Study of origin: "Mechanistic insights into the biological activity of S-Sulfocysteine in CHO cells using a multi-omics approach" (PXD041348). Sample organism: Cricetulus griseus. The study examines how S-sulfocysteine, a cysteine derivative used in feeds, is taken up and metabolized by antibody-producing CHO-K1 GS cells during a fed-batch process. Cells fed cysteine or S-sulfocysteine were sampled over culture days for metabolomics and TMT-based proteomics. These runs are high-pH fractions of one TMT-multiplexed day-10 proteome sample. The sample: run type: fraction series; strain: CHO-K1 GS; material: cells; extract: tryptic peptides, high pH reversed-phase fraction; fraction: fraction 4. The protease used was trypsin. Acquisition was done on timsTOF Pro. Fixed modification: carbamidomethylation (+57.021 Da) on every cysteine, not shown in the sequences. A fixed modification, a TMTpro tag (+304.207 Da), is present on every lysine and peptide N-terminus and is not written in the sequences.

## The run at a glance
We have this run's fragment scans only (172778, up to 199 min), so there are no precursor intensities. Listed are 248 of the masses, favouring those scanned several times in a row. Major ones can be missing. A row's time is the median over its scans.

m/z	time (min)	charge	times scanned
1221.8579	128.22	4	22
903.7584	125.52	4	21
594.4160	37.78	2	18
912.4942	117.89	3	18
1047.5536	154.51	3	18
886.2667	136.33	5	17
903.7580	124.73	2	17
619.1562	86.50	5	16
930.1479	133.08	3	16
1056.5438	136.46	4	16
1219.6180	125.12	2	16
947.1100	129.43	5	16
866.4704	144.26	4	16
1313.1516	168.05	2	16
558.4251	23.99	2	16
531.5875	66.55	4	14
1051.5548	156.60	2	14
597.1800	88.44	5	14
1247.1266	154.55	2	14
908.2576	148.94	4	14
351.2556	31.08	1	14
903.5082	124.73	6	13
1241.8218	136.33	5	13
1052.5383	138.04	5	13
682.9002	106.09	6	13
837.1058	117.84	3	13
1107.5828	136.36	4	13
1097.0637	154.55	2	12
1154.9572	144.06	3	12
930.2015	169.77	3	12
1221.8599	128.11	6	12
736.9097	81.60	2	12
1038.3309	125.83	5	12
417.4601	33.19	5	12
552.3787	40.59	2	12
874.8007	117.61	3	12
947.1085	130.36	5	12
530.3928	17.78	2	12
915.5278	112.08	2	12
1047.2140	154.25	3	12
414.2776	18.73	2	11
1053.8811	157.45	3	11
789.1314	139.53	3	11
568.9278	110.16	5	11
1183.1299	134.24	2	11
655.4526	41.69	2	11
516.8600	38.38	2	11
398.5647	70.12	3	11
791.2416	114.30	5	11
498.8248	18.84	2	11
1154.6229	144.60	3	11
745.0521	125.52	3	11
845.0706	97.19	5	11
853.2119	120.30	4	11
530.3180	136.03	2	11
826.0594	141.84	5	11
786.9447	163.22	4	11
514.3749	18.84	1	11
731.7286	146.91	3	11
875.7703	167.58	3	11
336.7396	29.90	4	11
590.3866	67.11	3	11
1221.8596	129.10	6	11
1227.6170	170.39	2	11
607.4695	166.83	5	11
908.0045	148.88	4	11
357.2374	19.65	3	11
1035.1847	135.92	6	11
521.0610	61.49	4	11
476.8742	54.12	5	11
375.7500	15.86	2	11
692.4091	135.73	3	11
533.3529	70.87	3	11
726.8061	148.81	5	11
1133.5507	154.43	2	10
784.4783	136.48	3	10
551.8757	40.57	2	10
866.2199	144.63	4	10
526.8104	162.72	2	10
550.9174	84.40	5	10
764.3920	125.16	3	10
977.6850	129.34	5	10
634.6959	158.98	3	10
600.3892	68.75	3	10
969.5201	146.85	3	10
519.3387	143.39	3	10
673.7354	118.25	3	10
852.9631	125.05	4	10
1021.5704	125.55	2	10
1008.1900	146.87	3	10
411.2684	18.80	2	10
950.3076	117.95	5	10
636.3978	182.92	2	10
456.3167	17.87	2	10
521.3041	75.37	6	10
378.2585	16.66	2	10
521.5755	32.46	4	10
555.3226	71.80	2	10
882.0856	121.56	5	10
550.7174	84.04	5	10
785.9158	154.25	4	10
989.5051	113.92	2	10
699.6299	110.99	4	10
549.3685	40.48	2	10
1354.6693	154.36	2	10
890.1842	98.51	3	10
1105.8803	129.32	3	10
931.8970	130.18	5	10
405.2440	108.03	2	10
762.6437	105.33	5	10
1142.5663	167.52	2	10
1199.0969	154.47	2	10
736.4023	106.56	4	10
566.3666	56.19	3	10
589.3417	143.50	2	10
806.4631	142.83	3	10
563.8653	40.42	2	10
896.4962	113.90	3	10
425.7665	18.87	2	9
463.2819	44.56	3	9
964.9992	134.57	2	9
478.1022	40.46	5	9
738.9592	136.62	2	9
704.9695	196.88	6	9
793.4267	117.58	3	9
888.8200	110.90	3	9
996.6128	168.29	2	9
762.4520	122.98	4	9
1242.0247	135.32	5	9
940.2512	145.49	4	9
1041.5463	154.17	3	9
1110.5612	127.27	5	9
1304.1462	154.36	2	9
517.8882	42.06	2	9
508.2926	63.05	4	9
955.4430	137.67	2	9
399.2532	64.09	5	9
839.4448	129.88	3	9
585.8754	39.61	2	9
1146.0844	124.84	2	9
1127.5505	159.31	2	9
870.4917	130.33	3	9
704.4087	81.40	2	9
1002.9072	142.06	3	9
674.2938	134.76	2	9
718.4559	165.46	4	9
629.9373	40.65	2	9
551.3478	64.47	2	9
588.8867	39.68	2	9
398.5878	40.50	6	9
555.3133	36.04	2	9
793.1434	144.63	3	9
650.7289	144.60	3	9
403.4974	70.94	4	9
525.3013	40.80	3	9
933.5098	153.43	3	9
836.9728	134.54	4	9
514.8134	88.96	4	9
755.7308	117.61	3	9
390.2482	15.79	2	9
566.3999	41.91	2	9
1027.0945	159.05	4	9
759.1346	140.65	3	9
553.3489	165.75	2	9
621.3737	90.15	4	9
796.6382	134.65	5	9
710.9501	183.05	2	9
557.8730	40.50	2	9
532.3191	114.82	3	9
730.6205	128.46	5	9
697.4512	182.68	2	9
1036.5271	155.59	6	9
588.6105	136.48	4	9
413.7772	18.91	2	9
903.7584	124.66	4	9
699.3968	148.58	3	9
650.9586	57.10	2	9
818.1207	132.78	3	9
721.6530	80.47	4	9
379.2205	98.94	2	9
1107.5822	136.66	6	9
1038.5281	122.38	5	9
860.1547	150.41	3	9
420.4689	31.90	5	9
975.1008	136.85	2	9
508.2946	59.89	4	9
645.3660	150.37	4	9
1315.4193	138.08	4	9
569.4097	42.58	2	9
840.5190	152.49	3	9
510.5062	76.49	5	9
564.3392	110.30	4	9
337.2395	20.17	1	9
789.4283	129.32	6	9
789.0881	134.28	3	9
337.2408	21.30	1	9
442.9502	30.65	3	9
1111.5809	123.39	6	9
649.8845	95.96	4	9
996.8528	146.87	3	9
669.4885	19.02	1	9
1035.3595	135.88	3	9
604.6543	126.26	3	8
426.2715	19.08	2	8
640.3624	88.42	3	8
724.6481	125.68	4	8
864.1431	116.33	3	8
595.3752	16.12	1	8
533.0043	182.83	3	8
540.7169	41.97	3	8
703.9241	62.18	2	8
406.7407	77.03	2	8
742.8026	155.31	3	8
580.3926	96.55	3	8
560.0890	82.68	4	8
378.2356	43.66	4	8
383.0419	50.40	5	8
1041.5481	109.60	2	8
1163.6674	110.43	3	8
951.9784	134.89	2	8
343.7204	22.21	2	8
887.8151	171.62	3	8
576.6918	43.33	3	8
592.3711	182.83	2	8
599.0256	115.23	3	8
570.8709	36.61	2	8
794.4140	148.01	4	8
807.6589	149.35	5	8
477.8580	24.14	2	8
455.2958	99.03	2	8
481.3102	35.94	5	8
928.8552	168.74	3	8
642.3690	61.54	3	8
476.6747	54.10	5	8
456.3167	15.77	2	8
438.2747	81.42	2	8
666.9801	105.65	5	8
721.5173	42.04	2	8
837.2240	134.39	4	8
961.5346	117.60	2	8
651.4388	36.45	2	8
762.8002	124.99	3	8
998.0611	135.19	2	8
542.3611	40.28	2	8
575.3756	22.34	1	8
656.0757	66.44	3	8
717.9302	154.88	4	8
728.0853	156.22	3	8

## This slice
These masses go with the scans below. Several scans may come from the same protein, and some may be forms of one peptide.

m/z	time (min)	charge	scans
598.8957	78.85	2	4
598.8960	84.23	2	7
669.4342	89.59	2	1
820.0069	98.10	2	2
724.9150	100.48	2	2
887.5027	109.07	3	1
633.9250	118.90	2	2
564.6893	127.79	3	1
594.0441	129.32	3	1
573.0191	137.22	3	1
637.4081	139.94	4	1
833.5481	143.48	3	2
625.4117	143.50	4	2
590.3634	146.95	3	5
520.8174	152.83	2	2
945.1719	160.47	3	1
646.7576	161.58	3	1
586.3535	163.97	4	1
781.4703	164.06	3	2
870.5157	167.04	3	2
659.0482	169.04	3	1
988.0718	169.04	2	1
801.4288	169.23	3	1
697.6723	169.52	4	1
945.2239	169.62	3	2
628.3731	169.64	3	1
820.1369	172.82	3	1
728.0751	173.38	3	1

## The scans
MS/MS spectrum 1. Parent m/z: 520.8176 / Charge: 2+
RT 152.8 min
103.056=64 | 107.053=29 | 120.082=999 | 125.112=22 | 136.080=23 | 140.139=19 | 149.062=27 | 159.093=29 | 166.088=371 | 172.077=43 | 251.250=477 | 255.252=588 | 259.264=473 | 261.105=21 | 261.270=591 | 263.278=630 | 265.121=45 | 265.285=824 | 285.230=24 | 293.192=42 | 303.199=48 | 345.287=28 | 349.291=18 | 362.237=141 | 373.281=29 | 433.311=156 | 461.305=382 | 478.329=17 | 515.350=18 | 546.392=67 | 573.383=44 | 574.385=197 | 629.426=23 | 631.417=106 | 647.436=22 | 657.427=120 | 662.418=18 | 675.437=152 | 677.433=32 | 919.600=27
Leading candidate: GVLTLSF
ID confidence: high
Fragment annotation: 120.082 imm. F | 166.088 y1 | 362.237 b1 | 433.311 a2 | 461.305 b2 | 546.392 a3 | 574.385 b3 | 657.427 b4-H2O | 675.437 b4

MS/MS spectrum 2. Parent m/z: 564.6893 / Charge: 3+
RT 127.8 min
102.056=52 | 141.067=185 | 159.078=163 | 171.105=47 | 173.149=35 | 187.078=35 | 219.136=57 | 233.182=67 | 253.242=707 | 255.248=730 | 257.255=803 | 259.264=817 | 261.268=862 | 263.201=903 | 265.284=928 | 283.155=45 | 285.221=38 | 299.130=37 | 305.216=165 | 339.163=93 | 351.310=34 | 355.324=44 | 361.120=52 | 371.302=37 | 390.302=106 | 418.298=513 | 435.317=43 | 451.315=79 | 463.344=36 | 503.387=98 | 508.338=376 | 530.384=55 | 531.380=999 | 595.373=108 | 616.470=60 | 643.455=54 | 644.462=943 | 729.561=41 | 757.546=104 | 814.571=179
Leading candidate: LLLLGPGESGK
ID confidence: very high
Fragment annotation: 102.056 imm. E | 390.302 a1 | 418.298 b1 | 451.315 y1 | 503.387 a2 | 508.338 y2 | 531.380 b2 | 595.373 y3 | 616.470 a3 | 644.462 b3 | 757.546 b4 | 814.571 b5

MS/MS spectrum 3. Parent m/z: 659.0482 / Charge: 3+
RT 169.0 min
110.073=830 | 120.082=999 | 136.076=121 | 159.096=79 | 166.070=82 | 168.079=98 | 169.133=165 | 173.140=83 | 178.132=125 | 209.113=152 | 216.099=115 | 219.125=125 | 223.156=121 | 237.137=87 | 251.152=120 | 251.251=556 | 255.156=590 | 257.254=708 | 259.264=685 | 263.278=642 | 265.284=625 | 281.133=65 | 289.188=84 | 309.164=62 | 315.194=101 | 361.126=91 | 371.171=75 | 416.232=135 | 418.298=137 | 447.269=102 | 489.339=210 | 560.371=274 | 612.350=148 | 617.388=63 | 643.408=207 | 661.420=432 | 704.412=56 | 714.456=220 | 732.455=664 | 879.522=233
Leading candidate: LAATAFISQGVPVHLF
ID confidence: very high
Fragment annotation: 110.073 imm. H | 120.082 imm. F | 216.099 int. SQ | 223.156 int. HL-CO | 251.152 int. HL | 416.232 y3 | 418.298 b1 | 447.269 int. PVHL | 489.339 b2 | 560.371 b3 | 612.350 y5 | 643.408 b4-H2O | 661.420 b4 | 714.456 b5-H2O | 732.455 b5 | 879.522 b6

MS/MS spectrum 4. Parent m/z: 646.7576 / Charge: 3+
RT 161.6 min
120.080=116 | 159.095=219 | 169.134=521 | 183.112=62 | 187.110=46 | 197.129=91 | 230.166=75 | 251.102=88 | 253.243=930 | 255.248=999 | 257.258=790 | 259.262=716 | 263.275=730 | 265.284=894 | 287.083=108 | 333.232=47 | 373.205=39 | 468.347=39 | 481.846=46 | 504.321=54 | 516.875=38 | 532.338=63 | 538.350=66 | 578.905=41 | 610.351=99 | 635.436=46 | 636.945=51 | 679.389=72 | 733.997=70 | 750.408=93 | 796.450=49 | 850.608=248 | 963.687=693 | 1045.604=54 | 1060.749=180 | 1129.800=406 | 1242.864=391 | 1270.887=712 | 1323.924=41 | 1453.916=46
Leading candidate: LKLPPIPVVPVSA
ID confidence: very high
Fragment annotation: 373.205 y4 | 733.997 b8²⁺ | 850.608 b2 | 963.687 b3 | 1060.749 b4 | 1270.887 b6

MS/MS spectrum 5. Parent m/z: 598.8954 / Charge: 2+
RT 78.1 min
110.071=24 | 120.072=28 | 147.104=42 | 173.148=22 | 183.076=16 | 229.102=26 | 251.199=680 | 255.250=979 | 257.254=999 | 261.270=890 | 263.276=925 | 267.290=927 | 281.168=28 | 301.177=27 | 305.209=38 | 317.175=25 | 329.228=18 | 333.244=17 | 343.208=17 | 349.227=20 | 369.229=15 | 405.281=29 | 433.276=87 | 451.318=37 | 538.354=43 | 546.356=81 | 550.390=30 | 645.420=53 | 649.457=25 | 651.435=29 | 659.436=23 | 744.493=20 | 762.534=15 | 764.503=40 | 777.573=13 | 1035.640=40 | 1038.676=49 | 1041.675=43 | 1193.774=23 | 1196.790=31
Leading candidate: QLLHILR
ID confidence: high
Fragment annotation: 110.071 imm. H | 405.281 a1 | 433.276 b1 | 538.354 y4 | 546.356 b2 | 651.435 y5 | 659.436 b3 | 764.503 y6 | 1196.790 precursor

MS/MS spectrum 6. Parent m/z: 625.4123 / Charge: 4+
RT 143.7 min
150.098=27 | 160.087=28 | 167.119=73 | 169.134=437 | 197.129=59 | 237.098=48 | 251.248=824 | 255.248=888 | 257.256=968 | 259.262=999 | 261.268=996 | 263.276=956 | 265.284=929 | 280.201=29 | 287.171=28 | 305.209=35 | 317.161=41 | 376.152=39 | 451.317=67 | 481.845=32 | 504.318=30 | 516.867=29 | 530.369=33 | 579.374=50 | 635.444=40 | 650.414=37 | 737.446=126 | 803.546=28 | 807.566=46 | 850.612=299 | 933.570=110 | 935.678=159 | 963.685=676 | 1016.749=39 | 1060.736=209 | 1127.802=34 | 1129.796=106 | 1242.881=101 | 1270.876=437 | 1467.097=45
Against scan 4, the neutral mass is about 560.37 Da heavier. Shared peaks include scan 4's b2, b3, b4 and b6. Moved by the same mass: scan 4's y4 to 933.570 (y6 here).
Leading candidate: LKLPPIPVVPVSAQK
ID confidence: very high
Fragment annotation: 451.317 y1 | 504.318 int. PPIPV | 579.374 y2 | 650.414 y3 | 737.446 y4 | 850.612 b2 | 933.570 y6 | 935.678 a3 | 963.685 b3 | 1060.736 b4 | 1242.881 a6 | 1270.876 b6

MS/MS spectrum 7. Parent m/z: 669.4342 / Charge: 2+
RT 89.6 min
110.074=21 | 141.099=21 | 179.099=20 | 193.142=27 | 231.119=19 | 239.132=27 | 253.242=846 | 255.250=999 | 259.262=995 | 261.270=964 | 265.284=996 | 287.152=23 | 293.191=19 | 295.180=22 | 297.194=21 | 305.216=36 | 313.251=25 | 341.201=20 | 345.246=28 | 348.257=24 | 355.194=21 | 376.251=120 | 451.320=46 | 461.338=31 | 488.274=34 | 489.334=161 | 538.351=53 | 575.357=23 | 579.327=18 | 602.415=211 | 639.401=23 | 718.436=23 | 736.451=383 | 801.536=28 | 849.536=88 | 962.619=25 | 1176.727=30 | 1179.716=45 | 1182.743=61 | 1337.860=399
Leading candidate: AILPTSK
ID confidence: very high
Fragment annotation: 305.216 whole tag | 348.257 a1 | 376.251 b1 | 451.320 y1 | 461.338 a2 | 489.334 b2 | 538.351 y2 | 602.415 b3 | 639.401 y3 | 718.436 y4-H2O | 736.451 y4 | 849.536 y5 | 962.619 y6 | 1337.860 precursor

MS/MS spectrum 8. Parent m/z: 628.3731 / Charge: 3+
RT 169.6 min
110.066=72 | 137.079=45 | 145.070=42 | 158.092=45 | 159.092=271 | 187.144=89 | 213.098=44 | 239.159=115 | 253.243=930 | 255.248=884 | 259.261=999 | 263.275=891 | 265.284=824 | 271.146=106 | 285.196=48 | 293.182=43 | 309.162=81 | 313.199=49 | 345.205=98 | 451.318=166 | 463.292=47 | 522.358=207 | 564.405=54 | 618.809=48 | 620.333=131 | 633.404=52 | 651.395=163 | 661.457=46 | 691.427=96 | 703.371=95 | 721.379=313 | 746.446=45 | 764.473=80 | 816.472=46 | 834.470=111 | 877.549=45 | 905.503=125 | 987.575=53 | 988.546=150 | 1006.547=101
Leading candidate: WETIATILEAK
ID confidence: very high
Fragment annotation: 159.092 imm. W | 451.318 y1 | 463.292 a1 | 522.358 y2 | 620.333 b2 | 651.395 y3 | 703.371 b3-H2O | 721.379 b3 | 764.473 y4 | 834.470 b4 | 905.503 b5 | 988.546 b6-H2O | 1006.547 b6

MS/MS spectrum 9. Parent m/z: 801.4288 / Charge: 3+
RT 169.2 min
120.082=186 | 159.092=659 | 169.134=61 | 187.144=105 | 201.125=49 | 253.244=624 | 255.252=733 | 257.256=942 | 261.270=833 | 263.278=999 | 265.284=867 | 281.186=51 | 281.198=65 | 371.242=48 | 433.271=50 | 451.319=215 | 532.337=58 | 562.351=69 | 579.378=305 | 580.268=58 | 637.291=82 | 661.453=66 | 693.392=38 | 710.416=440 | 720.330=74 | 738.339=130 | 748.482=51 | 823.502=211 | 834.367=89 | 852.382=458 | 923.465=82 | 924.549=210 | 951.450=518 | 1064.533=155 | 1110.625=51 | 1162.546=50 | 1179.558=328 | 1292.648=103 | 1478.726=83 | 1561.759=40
Leading candidate: DCGTNVLDLWTLMQK
ID confidence: very high
Fragment annotation: 159.092 imm. W | 451.319 y1 | 562.351 y2-NH3 | 579.378 y2 | 580.268 b2 | 637.291 b3 | 693.392 y3-NH3 | 710.416 y3 | 720.330 b4-H2O | 738.339 b4 | 823.502 y4 | 834.367 b5-H2O | 852.382 b5 | 924.549 y5 | 951.450 b6 | 1064.533 b7 | 1110.625 y6 | 1179.558 b8 | 1292.648 b9 | 1478.726 b10 | 1561.759 b11-H2O

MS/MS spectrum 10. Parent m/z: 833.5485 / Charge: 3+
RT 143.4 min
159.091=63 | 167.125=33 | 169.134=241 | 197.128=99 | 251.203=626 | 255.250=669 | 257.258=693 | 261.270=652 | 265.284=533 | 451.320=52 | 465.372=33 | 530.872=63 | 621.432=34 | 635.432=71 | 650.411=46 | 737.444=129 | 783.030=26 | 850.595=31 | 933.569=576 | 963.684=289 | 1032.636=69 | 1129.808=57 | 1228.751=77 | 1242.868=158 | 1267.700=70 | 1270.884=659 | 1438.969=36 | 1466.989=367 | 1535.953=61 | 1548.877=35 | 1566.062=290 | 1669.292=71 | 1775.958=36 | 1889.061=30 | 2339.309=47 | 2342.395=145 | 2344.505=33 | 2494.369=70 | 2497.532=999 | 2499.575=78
Same neutral mass as scan 6, in a different charge state and at about the same time. Recurring here: that scan's b2, b3, b6, y1, y3, y4 and y6.
Leading candidate: LKLPPIPVVPVSAQK
ID confidence: very high
Fragment annotation: 451.320 y1 | 530.872 b4²⁺ | 650.411 y3 | 737.444 y4 | 850.595 b2 | 933.569 y6 | 963.684 b3 | 1032.636 y7 | 1228.751 y9 | 1270.884 b6 | 1466.989 b8 | 1535.953 y12 | 1566.062 b9

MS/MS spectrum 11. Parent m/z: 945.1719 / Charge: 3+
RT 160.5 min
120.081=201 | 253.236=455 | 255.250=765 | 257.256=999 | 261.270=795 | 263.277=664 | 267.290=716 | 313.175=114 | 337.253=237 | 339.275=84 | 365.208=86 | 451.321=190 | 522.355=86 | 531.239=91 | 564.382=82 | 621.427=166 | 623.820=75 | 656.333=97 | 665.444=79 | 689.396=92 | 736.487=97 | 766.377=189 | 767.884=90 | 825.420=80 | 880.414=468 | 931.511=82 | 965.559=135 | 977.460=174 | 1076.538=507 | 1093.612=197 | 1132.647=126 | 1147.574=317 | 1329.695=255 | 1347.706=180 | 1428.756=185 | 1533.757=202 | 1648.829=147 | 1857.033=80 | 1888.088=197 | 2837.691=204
Leading candidate: GSGMENPVAVTVFFGANDATLK
ID confidence: very high
Fragment annotation: 120.081 imm. F | 451.321 y1 | 665.444 y3 | 736.487 y4 | 766.377 b5 | 880.414 b6 | 965.559 y6 | 977.460 b7 | 1076.538 b8 | 1093.612 y8 | 1147.574 b9 | 1329.695 b11-H2O | 1347.706 b11 | 1428.756 b12-H2O | 1857.033 y15

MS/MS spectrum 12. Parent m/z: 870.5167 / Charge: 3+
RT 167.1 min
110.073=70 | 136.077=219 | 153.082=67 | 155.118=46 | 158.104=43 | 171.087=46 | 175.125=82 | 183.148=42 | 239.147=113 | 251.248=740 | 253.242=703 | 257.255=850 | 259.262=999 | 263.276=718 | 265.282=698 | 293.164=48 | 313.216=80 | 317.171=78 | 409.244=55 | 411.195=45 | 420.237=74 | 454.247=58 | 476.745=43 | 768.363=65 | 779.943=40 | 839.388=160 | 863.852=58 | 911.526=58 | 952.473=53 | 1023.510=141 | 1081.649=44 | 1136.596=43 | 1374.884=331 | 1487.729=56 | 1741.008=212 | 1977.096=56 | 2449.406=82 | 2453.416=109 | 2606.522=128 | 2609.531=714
Leading candidate: DCTSALALVPFSIKPLLR
ID confidence: high
Fragment annotation: 420.237 b1 | 839.388 b5 | 952.473 b6 | 1023.510 b7 | 1136.596 b8 | 1374.884 y9 | 2609.531 precursor

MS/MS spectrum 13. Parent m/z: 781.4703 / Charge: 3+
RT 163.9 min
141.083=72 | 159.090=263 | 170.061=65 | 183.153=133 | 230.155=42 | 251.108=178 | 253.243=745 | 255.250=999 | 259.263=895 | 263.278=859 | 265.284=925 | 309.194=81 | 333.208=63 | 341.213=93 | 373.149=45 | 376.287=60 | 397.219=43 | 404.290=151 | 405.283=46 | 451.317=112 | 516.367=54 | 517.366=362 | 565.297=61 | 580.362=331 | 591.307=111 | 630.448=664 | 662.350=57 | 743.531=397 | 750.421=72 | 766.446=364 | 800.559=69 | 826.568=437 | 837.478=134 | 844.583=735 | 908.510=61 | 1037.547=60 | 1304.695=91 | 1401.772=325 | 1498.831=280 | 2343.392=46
Leading candidate: VILITPPPLGEAAWEK
ID confidence: very high
Fragment annotation: 159.090 imm. W | 376.287 a1 | 404.290 b1 | 451.317 y1 | 517.366 b2 | 565.297 int. PPLGEA | 580.362 y2 | 630.448 b3 | 743.531 b4 | 766.446 y3 | 826.568 b5-H2O | 837.478 y4 | 844.583 b5 | 908.510 y5 | 1037.547 y6 | 1304.695 y9 | 1401.772 y10 | 1498.831 y11

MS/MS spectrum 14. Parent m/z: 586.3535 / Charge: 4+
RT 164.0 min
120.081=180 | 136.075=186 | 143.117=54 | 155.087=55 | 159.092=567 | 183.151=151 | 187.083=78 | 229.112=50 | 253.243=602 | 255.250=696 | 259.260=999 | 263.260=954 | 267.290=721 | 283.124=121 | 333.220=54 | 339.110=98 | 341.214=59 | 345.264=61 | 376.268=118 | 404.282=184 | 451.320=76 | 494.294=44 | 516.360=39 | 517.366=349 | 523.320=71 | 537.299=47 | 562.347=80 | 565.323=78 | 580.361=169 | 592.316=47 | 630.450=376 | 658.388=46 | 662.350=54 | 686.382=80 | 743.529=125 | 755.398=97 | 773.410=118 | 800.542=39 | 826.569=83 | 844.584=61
Same neutral mass as scan 13, in a different charge state and at about the same time. Shared peaks include scan 13's b1, b2, b3, b4, b5, y1 and y2.
Leading candidate: VILITPPPLGEAAWEK
ID confidence: high
Fragment annotation: 159.092 imm. W | 404.282 b1 | 451.320 y1 | 517.366 b2 | 562.347 y2-H2O | 580.361 y2 | 630.450 b3 | 743.529 b4 | 826.569 b5-H2O | 844.584 b5

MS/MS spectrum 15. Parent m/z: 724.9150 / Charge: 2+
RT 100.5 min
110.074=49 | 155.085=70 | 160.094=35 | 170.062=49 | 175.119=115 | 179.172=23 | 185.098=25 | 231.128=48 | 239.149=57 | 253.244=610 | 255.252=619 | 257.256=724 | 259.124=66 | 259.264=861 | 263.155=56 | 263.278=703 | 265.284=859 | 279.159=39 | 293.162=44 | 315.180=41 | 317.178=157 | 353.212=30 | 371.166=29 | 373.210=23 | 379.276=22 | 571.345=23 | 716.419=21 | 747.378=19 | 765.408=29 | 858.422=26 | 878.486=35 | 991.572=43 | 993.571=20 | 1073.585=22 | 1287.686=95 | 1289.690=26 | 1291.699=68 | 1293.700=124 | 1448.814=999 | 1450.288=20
Leading candidate: AASGSSLLWPR
ID confidence: high
Fragment annotation: 175.119 y1 | 571.345 y4 | 765.408 b6 | 878.486 b7 | 991.572 b8 | 1073.585 y10 | 1448.814 precursor

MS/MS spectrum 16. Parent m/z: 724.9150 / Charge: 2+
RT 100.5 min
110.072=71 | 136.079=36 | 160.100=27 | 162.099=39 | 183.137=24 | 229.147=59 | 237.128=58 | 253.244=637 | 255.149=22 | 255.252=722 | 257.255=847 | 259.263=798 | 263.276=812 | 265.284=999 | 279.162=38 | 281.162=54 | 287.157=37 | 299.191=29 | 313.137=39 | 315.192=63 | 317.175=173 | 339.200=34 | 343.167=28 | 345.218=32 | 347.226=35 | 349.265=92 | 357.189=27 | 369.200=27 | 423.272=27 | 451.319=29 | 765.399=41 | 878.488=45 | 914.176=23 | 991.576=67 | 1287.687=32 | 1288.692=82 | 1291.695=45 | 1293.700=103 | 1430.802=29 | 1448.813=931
The same precursor as scan 15 and at about the same time. Shared peaks include that scan's b6, b7 and b8.
Leading candidate: AASGSSLLWPR
ID confidence: high
Fragment annotation: 255.149 y2-NH3 | 765.399 b6 | 878.488 b7 | 991.576 b8 | 1448.813 precursor

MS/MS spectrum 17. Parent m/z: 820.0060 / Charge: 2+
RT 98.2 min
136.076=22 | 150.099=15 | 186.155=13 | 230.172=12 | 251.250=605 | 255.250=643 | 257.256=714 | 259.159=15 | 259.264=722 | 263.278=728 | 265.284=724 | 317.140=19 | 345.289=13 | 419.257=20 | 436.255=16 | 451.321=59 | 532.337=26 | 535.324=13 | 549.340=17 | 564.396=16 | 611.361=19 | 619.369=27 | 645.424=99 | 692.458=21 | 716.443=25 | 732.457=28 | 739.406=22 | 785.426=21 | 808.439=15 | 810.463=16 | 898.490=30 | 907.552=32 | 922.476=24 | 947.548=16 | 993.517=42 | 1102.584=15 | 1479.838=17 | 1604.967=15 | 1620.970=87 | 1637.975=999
Leading candidate: NLSLSQQLK
ID confidence: high
Fragment annotation: 419.257 b1 | 451.321 y1 | 532.337 b2 | 564.396 y2 | 619.369 b3 | 692.458 y3 | 732.457 b4 | 907.552 y5 | 947.548 b6
Another precursor seems to contribute: MLCVNAPPK, 2+, precursor 819.47. Ions: 549.340 b2 | 645.424 y3 | 808.439 b4 | 922.476 b5 | 993.517 b6

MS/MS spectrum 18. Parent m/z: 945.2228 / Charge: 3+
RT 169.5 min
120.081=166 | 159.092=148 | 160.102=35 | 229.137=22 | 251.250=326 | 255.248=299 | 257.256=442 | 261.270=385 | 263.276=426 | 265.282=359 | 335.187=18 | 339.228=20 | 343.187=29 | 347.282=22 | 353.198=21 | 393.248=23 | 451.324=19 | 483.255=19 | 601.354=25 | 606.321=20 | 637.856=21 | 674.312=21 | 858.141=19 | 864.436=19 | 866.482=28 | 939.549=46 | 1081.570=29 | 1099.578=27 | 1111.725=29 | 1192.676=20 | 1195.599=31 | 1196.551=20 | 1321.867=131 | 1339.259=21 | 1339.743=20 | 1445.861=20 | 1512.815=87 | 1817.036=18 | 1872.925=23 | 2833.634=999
Leading candidate: GNEFLFSNLWPLLDKK
ID confidence: high
Fragment annotation: 120.081 imm. F | 159.092 imm. W | 451.324 y1 | 939.549 precursor-NH3³⁺ | 1081.570 b7-H2O | 1099.578 b7 | 1111.725 y4 | 1195.599 b8-H2O | 1321.867 y6 | 2833.634 precursor

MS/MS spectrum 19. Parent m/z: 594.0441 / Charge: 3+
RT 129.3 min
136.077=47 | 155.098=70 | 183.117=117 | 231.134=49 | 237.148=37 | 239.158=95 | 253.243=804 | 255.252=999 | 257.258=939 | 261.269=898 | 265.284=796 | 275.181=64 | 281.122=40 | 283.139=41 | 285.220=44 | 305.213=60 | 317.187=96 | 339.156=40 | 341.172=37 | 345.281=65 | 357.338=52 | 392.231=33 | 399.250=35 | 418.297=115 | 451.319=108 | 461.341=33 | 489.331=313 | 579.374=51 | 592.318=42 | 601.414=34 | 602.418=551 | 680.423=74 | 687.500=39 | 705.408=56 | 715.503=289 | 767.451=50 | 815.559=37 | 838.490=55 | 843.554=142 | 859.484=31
Leading candidate: LALLQVASTQK
ID confidence: very high
Fragment annotation: 305.213 whole tag | 418.297 b1 | 451.319 y1 | 461.341 a2 | 489.331 b2 | 579.374 y2 | 602.418 b3 | 680.423 y3 | 687.500 a4 | 715.503 b4 | 767.451 y4 | 815.559 a5 | 838.490 y5 | 843.554 b5

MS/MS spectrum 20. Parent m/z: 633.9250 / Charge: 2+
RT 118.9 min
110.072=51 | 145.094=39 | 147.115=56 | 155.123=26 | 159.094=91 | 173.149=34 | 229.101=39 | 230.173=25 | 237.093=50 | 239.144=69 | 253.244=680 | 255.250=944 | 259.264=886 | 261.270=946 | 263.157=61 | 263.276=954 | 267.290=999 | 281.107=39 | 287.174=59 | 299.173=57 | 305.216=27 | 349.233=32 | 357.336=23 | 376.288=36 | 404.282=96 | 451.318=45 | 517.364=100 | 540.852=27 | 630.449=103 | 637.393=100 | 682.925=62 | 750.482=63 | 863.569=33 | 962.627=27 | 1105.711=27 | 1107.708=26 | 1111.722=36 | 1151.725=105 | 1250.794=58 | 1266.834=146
Leading candidate: no confident match

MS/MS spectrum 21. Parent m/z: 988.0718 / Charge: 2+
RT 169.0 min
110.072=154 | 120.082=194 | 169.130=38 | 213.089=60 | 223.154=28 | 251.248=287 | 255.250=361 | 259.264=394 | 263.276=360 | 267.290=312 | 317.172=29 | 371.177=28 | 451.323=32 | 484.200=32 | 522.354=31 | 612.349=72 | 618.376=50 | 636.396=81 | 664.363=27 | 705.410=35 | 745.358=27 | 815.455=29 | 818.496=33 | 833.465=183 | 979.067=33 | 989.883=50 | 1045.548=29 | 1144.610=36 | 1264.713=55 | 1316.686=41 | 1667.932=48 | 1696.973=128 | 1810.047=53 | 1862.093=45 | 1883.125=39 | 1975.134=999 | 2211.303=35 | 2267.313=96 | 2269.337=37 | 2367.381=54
Leading candidate: LAATAFISQGVPVHLF
ID confidence: low
Fragment annotation: 110.072 imm. H | 120.082 imm. F | 612.349 y5 | 979.067 precursor-H2O²⁺ | 1264.713 b10 | 1696.973 b14 | 1810.047 b15 | 1975.134 precursor

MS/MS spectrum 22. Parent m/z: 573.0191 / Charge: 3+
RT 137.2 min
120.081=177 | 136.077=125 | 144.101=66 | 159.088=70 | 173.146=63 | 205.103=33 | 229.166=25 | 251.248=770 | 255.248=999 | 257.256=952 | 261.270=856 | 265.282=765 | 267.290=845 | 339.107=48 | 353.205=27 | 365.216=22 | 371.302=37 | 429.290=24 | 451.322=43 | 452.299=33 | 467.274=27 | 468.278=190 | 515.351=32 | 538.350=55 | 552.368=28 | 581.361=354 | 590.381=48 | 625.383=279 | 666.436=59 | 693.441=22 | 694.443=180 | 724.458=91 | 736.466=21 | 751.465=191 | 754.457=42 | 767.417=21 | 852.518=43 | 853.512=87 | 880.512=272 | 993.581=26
Leading candidate: YLIGELVSSK
ID confidence: very high
Fragment annotation: 136.077 imm. Y | 451.322 y1 | 468.278 b1 | 538.350 y2 | 581.361 b2 | 625.383 y3 | 694.443 b3 | 724.458 y4 | 751.465 b4 | 852.518 a5 | 880.512 b5 | 993.581 b6

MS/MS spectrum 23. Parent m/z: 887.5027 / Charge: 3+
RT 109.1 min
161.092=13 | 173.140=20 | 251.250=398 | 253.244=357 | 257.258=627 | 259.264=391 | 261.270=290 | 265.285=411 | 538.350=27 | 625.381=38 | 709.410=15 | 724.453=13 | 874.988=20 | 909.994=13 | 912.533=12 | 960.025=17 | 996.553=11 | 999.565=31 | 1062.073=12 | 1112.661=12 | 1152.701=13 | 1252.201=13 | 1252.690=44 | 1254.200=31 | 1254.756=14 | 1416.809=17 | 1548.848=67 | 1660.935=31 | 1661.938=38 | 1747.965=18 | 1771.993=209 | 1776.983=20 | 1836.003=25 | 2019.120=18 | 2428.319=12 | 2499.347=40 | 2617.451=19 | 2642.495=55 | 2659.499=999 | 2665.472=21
Leading candidate: STLKDTYMLSSTVSSK
ID confidence: high
Fragment annotation: 538.350 y2 | 625.381 y3 | 709.410 b7²⁺ | 724.453 y4 | 874.988 b10²⁺ | 909.994 b11-NH3²⁺ | 912.533 y6 | 960.025 b12-H2O²⁺ | 999.565 y7 | 1062.073 b14²⁺ | 1112.661 y8 | 1254.756 b6 | 1548.848 b8 | 1661.938 b9 | 1836.003 b11 | 2019.120 b13-NH3

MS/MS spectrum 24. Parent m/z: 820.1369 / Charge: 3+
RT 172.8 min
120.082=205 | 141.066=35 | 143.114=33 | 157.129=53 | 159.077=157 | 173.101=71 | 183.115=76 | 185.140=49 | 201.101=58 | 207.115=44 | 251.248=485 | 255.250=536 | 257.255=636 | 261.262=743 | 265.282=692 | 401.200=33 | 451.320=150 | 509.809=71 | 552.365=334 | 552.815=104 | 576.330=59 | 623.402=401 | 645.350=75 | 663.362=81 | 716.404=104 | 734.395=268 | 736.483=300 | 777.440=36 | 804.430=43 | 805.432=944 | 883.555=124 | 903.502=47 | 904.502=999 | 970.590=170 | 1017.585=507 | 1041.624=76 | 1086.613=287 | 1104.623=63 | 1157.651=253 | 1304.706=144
Leading candidate: DGVSAAVISAELASFLATK
ID confidence: very high
Fragment annotation: 120.082 imm. F | 141.066 int. SA-H2O | 159.077 int. SA | 401.200 int. ISAE | 451.320 y1 | 552.365 y2 | 576.330 b3 | 623.402 y3 | 645.350 b4-H2O | 663.362 b4 | 734.395 b5 | 736.483 y4 | 777.440 a6 | 805.432 b6 | 883.555 y5 | 904.502 b7 | 970.590 y6 | 1017.585 b8 | 1041.624 y7 | 1086.613 b9-H2O | 1104.623 b9 | 1157.651 b10-H2O | 1304.706 b11

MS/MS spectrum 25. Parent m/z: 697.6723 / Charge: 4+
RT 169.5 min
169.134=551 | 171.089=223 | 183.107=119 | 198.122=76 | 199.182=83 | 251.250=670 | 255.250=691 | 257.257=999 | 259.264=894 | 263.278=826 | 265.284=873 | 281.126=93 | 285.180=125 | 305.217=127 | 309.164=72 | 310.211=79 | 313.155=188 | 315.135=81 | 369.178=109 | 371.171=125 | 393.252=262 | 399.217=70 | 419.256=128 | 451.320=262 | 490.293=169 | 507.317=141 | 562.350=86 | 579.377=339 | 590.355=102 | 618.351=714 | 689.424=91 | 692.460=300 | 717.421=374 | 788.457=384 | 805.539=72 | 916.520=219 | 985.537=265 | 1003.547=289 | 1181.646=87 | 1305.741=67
Leading candidate: NAQVAQSPVLLLGGAASTLLQK
ID confidence: very high
Fragment annotation: 310.211 int. PVL | 419.256 b1 | 451.320 y1 | 490.293 b2 | 562.350 y2-NH3 | 579.377 y2 | 590.355 a3 | 618.351 b3 | 689.424 a4 | 692.460 y3 | 717.421 b4 | 788.457 b5 | 805.539 y4 | 916.520 b6 | 985.537 b7-H2O | 1003.547 b7 | 1181.646 b9-H2O

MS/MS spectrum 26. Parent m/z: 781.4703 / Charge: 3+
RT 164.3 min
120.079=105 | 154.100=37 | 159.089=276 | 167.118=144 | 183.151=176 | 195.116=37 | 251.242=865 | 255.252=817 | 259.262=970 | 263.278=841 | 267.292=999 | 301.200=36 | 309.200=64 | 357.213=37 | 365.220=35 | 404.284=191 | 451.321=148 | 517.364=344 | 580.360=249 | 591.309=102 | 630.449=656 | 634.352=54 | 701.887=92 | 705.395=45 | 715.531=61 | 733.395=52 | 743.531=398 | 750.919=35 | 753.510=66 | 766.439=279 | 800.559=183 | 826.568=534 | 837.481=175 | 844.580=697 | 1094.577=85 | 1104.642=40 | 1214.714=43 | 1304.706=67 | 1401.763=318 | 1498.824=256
The same precursor as scan 13 and at about the same time. Recurring here: scan 13's b5, y1, y2, y3, y4, y9, y10 and y11.
Leading candidate: VILITPPPLGEAAWEK
ID confidence: very high
Fragment annotation: 159.089 imm. W | 365.220 int. PPLG | 404.284 b1 | 451.321 y1 | 517.364 b2 | 580.360 y2 | 591.309 int. PPPLGE | 630.449 b3 | 743.531 b4 | 766.439 y3 | 826.568 b5-H2O | 837.481 y4 | 844.580 b5 | 1094.577 y7 | 1304.706 y9 | 1401.763 y10 | 1498.824 y11

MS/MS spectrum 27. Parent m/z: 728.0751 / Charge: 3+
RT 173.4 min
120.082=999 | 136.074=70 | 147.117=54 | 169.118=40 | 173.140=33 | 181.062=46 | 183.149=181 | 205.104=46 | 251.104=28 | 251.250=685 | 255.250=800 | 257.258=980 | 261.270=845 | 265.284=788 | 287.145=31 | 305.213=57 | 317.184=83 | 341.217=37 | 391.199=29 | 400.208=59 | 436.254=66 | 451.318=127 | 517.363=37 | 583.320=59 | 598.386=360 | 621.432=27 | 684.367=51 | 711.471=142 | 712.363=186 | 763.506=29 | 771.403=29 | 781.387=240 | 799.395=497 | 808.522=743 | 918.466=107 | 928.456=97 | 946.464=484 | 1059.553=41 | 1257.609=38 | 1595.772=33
Leading candidate: MFESFIESVPLFK
ID confidence: very high
Fragment annotation: 120.082 imm. F | 305.213 whole tag | 436.254 b1 | 451.318 y1 | 583.320 b2 | 598.386 y2 | 684.367 a3 | 711.471 y3 | 712.363 b3 | 771.403 a4 | 781.387 b4-H2O | 799.395 b4 | 808.522 y4 | 918.466 a5 | 928.456 b5-H2O | 946.464 b5 | 1059.553 b6 | 1257.609 b8-H2O

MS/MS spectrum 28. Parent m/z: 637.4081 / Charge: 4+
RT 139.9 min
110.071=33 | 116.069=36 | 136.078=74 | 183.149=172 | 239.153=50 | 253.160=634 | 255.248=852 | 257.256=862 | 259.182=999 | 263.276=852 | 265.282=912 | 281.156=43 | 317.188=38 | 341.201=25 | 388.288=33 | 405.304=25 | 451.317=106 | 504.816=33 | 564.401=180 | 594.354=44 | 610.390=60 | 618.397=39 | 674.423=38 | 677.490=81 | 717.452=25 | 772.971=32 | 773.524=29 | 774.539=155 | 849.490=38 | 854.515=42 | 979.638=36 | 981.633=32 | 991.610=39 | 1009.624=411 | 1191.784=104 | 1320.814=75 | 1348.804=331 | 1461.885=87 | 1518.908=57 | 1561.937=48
Leading candidate: SQGKPIELTPLPLLK
ID confidence: very high
Fragment annotation: 451.317 y1 | 564.401 y2 | 610.390 b6²⁺ | 677.490 y3 | 772.971 b9-H2O²⁺ | 774.539 y4 | 981.633 a4 | 991.610 b4-H2O | 1009.624 b4 | 1320.814 a7 | 1348.804 b7 | 1461.885 b8

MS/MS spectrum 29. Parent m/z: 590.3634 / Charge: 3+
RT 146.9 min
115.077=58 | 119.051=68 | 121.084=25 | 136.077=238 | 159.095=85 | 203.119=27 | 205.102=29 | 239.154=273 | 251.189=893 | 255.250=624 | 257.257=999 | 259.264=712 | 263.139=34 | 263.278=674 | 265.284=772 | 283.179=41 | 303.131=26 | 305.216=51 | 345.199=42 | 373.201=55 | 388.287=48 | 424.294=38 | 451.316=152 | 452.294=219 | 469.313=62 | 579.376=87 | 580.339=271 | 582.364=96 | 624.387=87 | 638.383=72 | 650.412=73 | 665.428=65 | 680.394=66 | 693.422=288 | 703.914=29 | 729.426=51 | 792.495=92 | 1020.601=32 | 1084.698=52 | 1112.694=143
Leading candidate: FQLVLDVAQK
ID confidence: high
Fragment annotation: 451.316 y1 | 579.376 y2 | 580.339 b2 | 650.412 y3 | 665.428 a3 | 693.422 b3 | 792.495 b4 | 1020.601 b6

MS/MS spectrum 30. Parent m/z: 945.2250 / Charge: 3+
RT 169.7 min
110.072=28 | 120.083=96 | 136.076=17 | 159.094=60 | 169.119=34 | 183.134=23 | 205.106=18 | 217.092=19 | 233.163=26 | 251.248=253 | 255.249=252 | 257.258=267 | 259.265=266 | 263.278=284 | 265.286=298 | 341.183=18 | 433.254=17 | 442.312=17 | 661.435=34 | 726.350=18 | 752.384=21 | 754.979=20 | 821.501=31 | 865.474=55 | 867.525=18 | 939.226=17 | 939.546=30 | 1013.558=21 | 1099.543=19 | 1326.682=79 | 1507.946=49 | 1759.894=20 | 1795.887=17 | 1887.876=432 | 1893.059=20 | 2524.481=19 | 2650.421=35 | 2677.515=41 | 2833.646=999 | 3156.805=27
Leading candidate: GNEFLFSNLWPLLDKK
ID confidence: high
Fragment annotation: 120.083 imm. F | 159.094 imm. W | 442.312 y2²⁺ | 661.435 y6²⁺ | 752.384 b4 | 865.474 b5 | 939.226 precursor-H2O³⁺ | 939.546 precursor-NH3³⁺ | 1326.682 b9 | 1507.946 y7

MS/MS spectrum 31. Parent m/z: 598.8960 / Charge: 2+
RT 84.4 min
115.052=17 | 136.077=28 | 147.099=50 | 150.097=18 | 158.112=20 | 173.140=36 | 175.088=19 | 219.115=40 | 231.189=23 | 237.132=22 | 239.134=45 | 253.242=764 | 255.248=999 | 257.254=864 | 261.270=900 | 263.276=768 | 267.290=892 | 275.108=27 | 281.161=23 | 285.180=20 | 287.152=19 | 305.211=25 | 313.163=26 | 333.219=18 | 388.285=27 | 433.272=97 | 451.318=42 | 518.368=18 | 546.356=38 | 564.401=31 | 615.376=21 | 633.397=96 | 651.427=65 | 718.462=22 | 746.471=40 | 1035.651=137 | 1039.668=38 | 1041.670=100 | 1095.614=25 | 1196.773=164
Same precursor as scan 5, but 6 min later. The peaks in common include scan 5's b1, b2 and y5.
Leading candidate: QLLHILR
ID confidence: high
Fragment annotation: 433.272 b1 | 518.368 a2 | 546.356 b2 | 651.427 y5 | 1196.773 precursor

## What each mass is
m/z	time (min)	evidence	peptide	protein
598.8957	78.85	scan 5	QLLHILR	Serine/threonine-protein kinase Nek10 (G3H4L4)
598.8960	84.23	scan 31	QLLHILR	Serine/threonine-protein kinase Nek10 (G3H4L4)
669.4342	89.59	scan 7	AILPTSK	Pgm2
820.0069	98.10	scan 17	NLSLSQQLK	Pgm2
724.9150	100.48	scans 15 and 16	AASGSSLLWPR	Isoamyl acetate-hydrolyzing esterase 1 homolog (G3IHH9)
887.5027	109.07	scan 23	STLKDTYMLSSTVSSK	Pgm2
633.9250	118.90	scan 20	unknown	-
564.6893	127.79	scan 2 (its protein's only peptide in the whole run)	LLLLGPGESGK	Gna15 (rests on one peptide)
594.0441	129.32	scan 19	LALLQVASTQK	Chromosome-associated kinesin KIF4 (G3I1F9)
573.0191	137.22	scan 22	YLIGELVSSK	Chromosome-associated kinesin KIF4 (G3I1F9)
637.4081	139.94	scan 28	SQGKPIELTPLPLLK	Ppp2r5e
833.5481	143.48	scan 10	LKLPPIPVVPVSAQK	Tomm34
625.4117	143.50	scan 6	LKLPPIPVVPVSAQK	Tomm34
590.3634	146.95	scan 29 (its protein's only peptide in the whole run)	FQLVLDVAQK	Gramd4 (rests on one peptide)
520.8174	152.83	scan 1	GVLTLSF	Pgm2
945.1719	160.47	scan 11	GSGMENPVAVTVFFGANDATLK	Isoamyl acetate-hydrolyzing esterase 1 homolog (G3IHH9)
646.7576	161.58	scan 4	LKLPPIPVVPVSA	Tomm34
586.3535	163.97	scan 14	VILITPPPLGEAAWEK	Isoamyl acetate-hydrolyzing esterase 1 homolog (G3IHH9)
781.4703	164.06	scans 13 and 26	VILITPPPLGEAAWEK	Isoamyl acetate-hydrolyzing esterase 1 homolog (G3IHH9)
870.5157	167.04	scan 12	DCTSALALVPFSIKPLLR	Tomm34
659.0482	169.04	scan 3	LAATAFISQGVPVHLF	Pgm2
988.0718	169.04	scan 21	LAATAFISQGVPVHLF (uncertain)	Pgm2, if the peptide is right
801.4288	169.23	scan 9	DCGTNVLDLWTLMQK	Isoamyl acetate-hydrolyzing esterase 1 homolog (G3IHH9)
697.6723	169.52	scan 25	NAQVAQSPVLLLGGAASTLLQK	Ilvbl
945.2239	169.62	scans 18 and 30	GNEFLFSNLWPLLDKK	Isoamyl acetate-hydrolyzing esterase 1 homolog (G3IHH9)
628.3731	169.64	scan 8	WETIATILEAK	Chromosome-associated kinesin KIF4 (G3I1F9)
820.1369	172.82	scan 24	DGVSAAVISAELASFLATK	Pgm2
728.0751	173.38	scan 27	MFESFIESVPLFK	cAMP-dependent protein kinase type II-alpha regulatory subunit (A0A061I570)

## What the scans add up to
- Scans 1, 3, 7, 17, 23 and 24: 6 peptides of Phosphoglucomutase-2 (Pgm2, G3IFE7). These scans cover residues 131-146, 309-315, 375-390, 447-474 and 542-548 of its 620 residues. Scan 21 may belong here too.
- Scans 4, 6, 10 and 12: 3 peptides of Mitochondrial import receptor subunit TOM34 (Tomm34, A0A3L7HDR5). These scans cover residues 73-90 and 142-156 of its 307 residues.
- Scans 8, 19 and 22: 3 peptides of Chromosome-associated kinesin KIF4 (I79_017214, G3I1F9). These scans cover residues 858-868, 873-882 and 998-1008 of its 1629 residues.
- Scans 9, 11, 13, 14, 15, 16, 18, 26 and 30: 5 peptides of Isoamyl acetate-hydrolyzing esterase 1 homolog (I79_023269, G3IHH9). These scans cover residues 54-64, 104-125, 159-174, 203-217 and 236-251 of its 280 residues.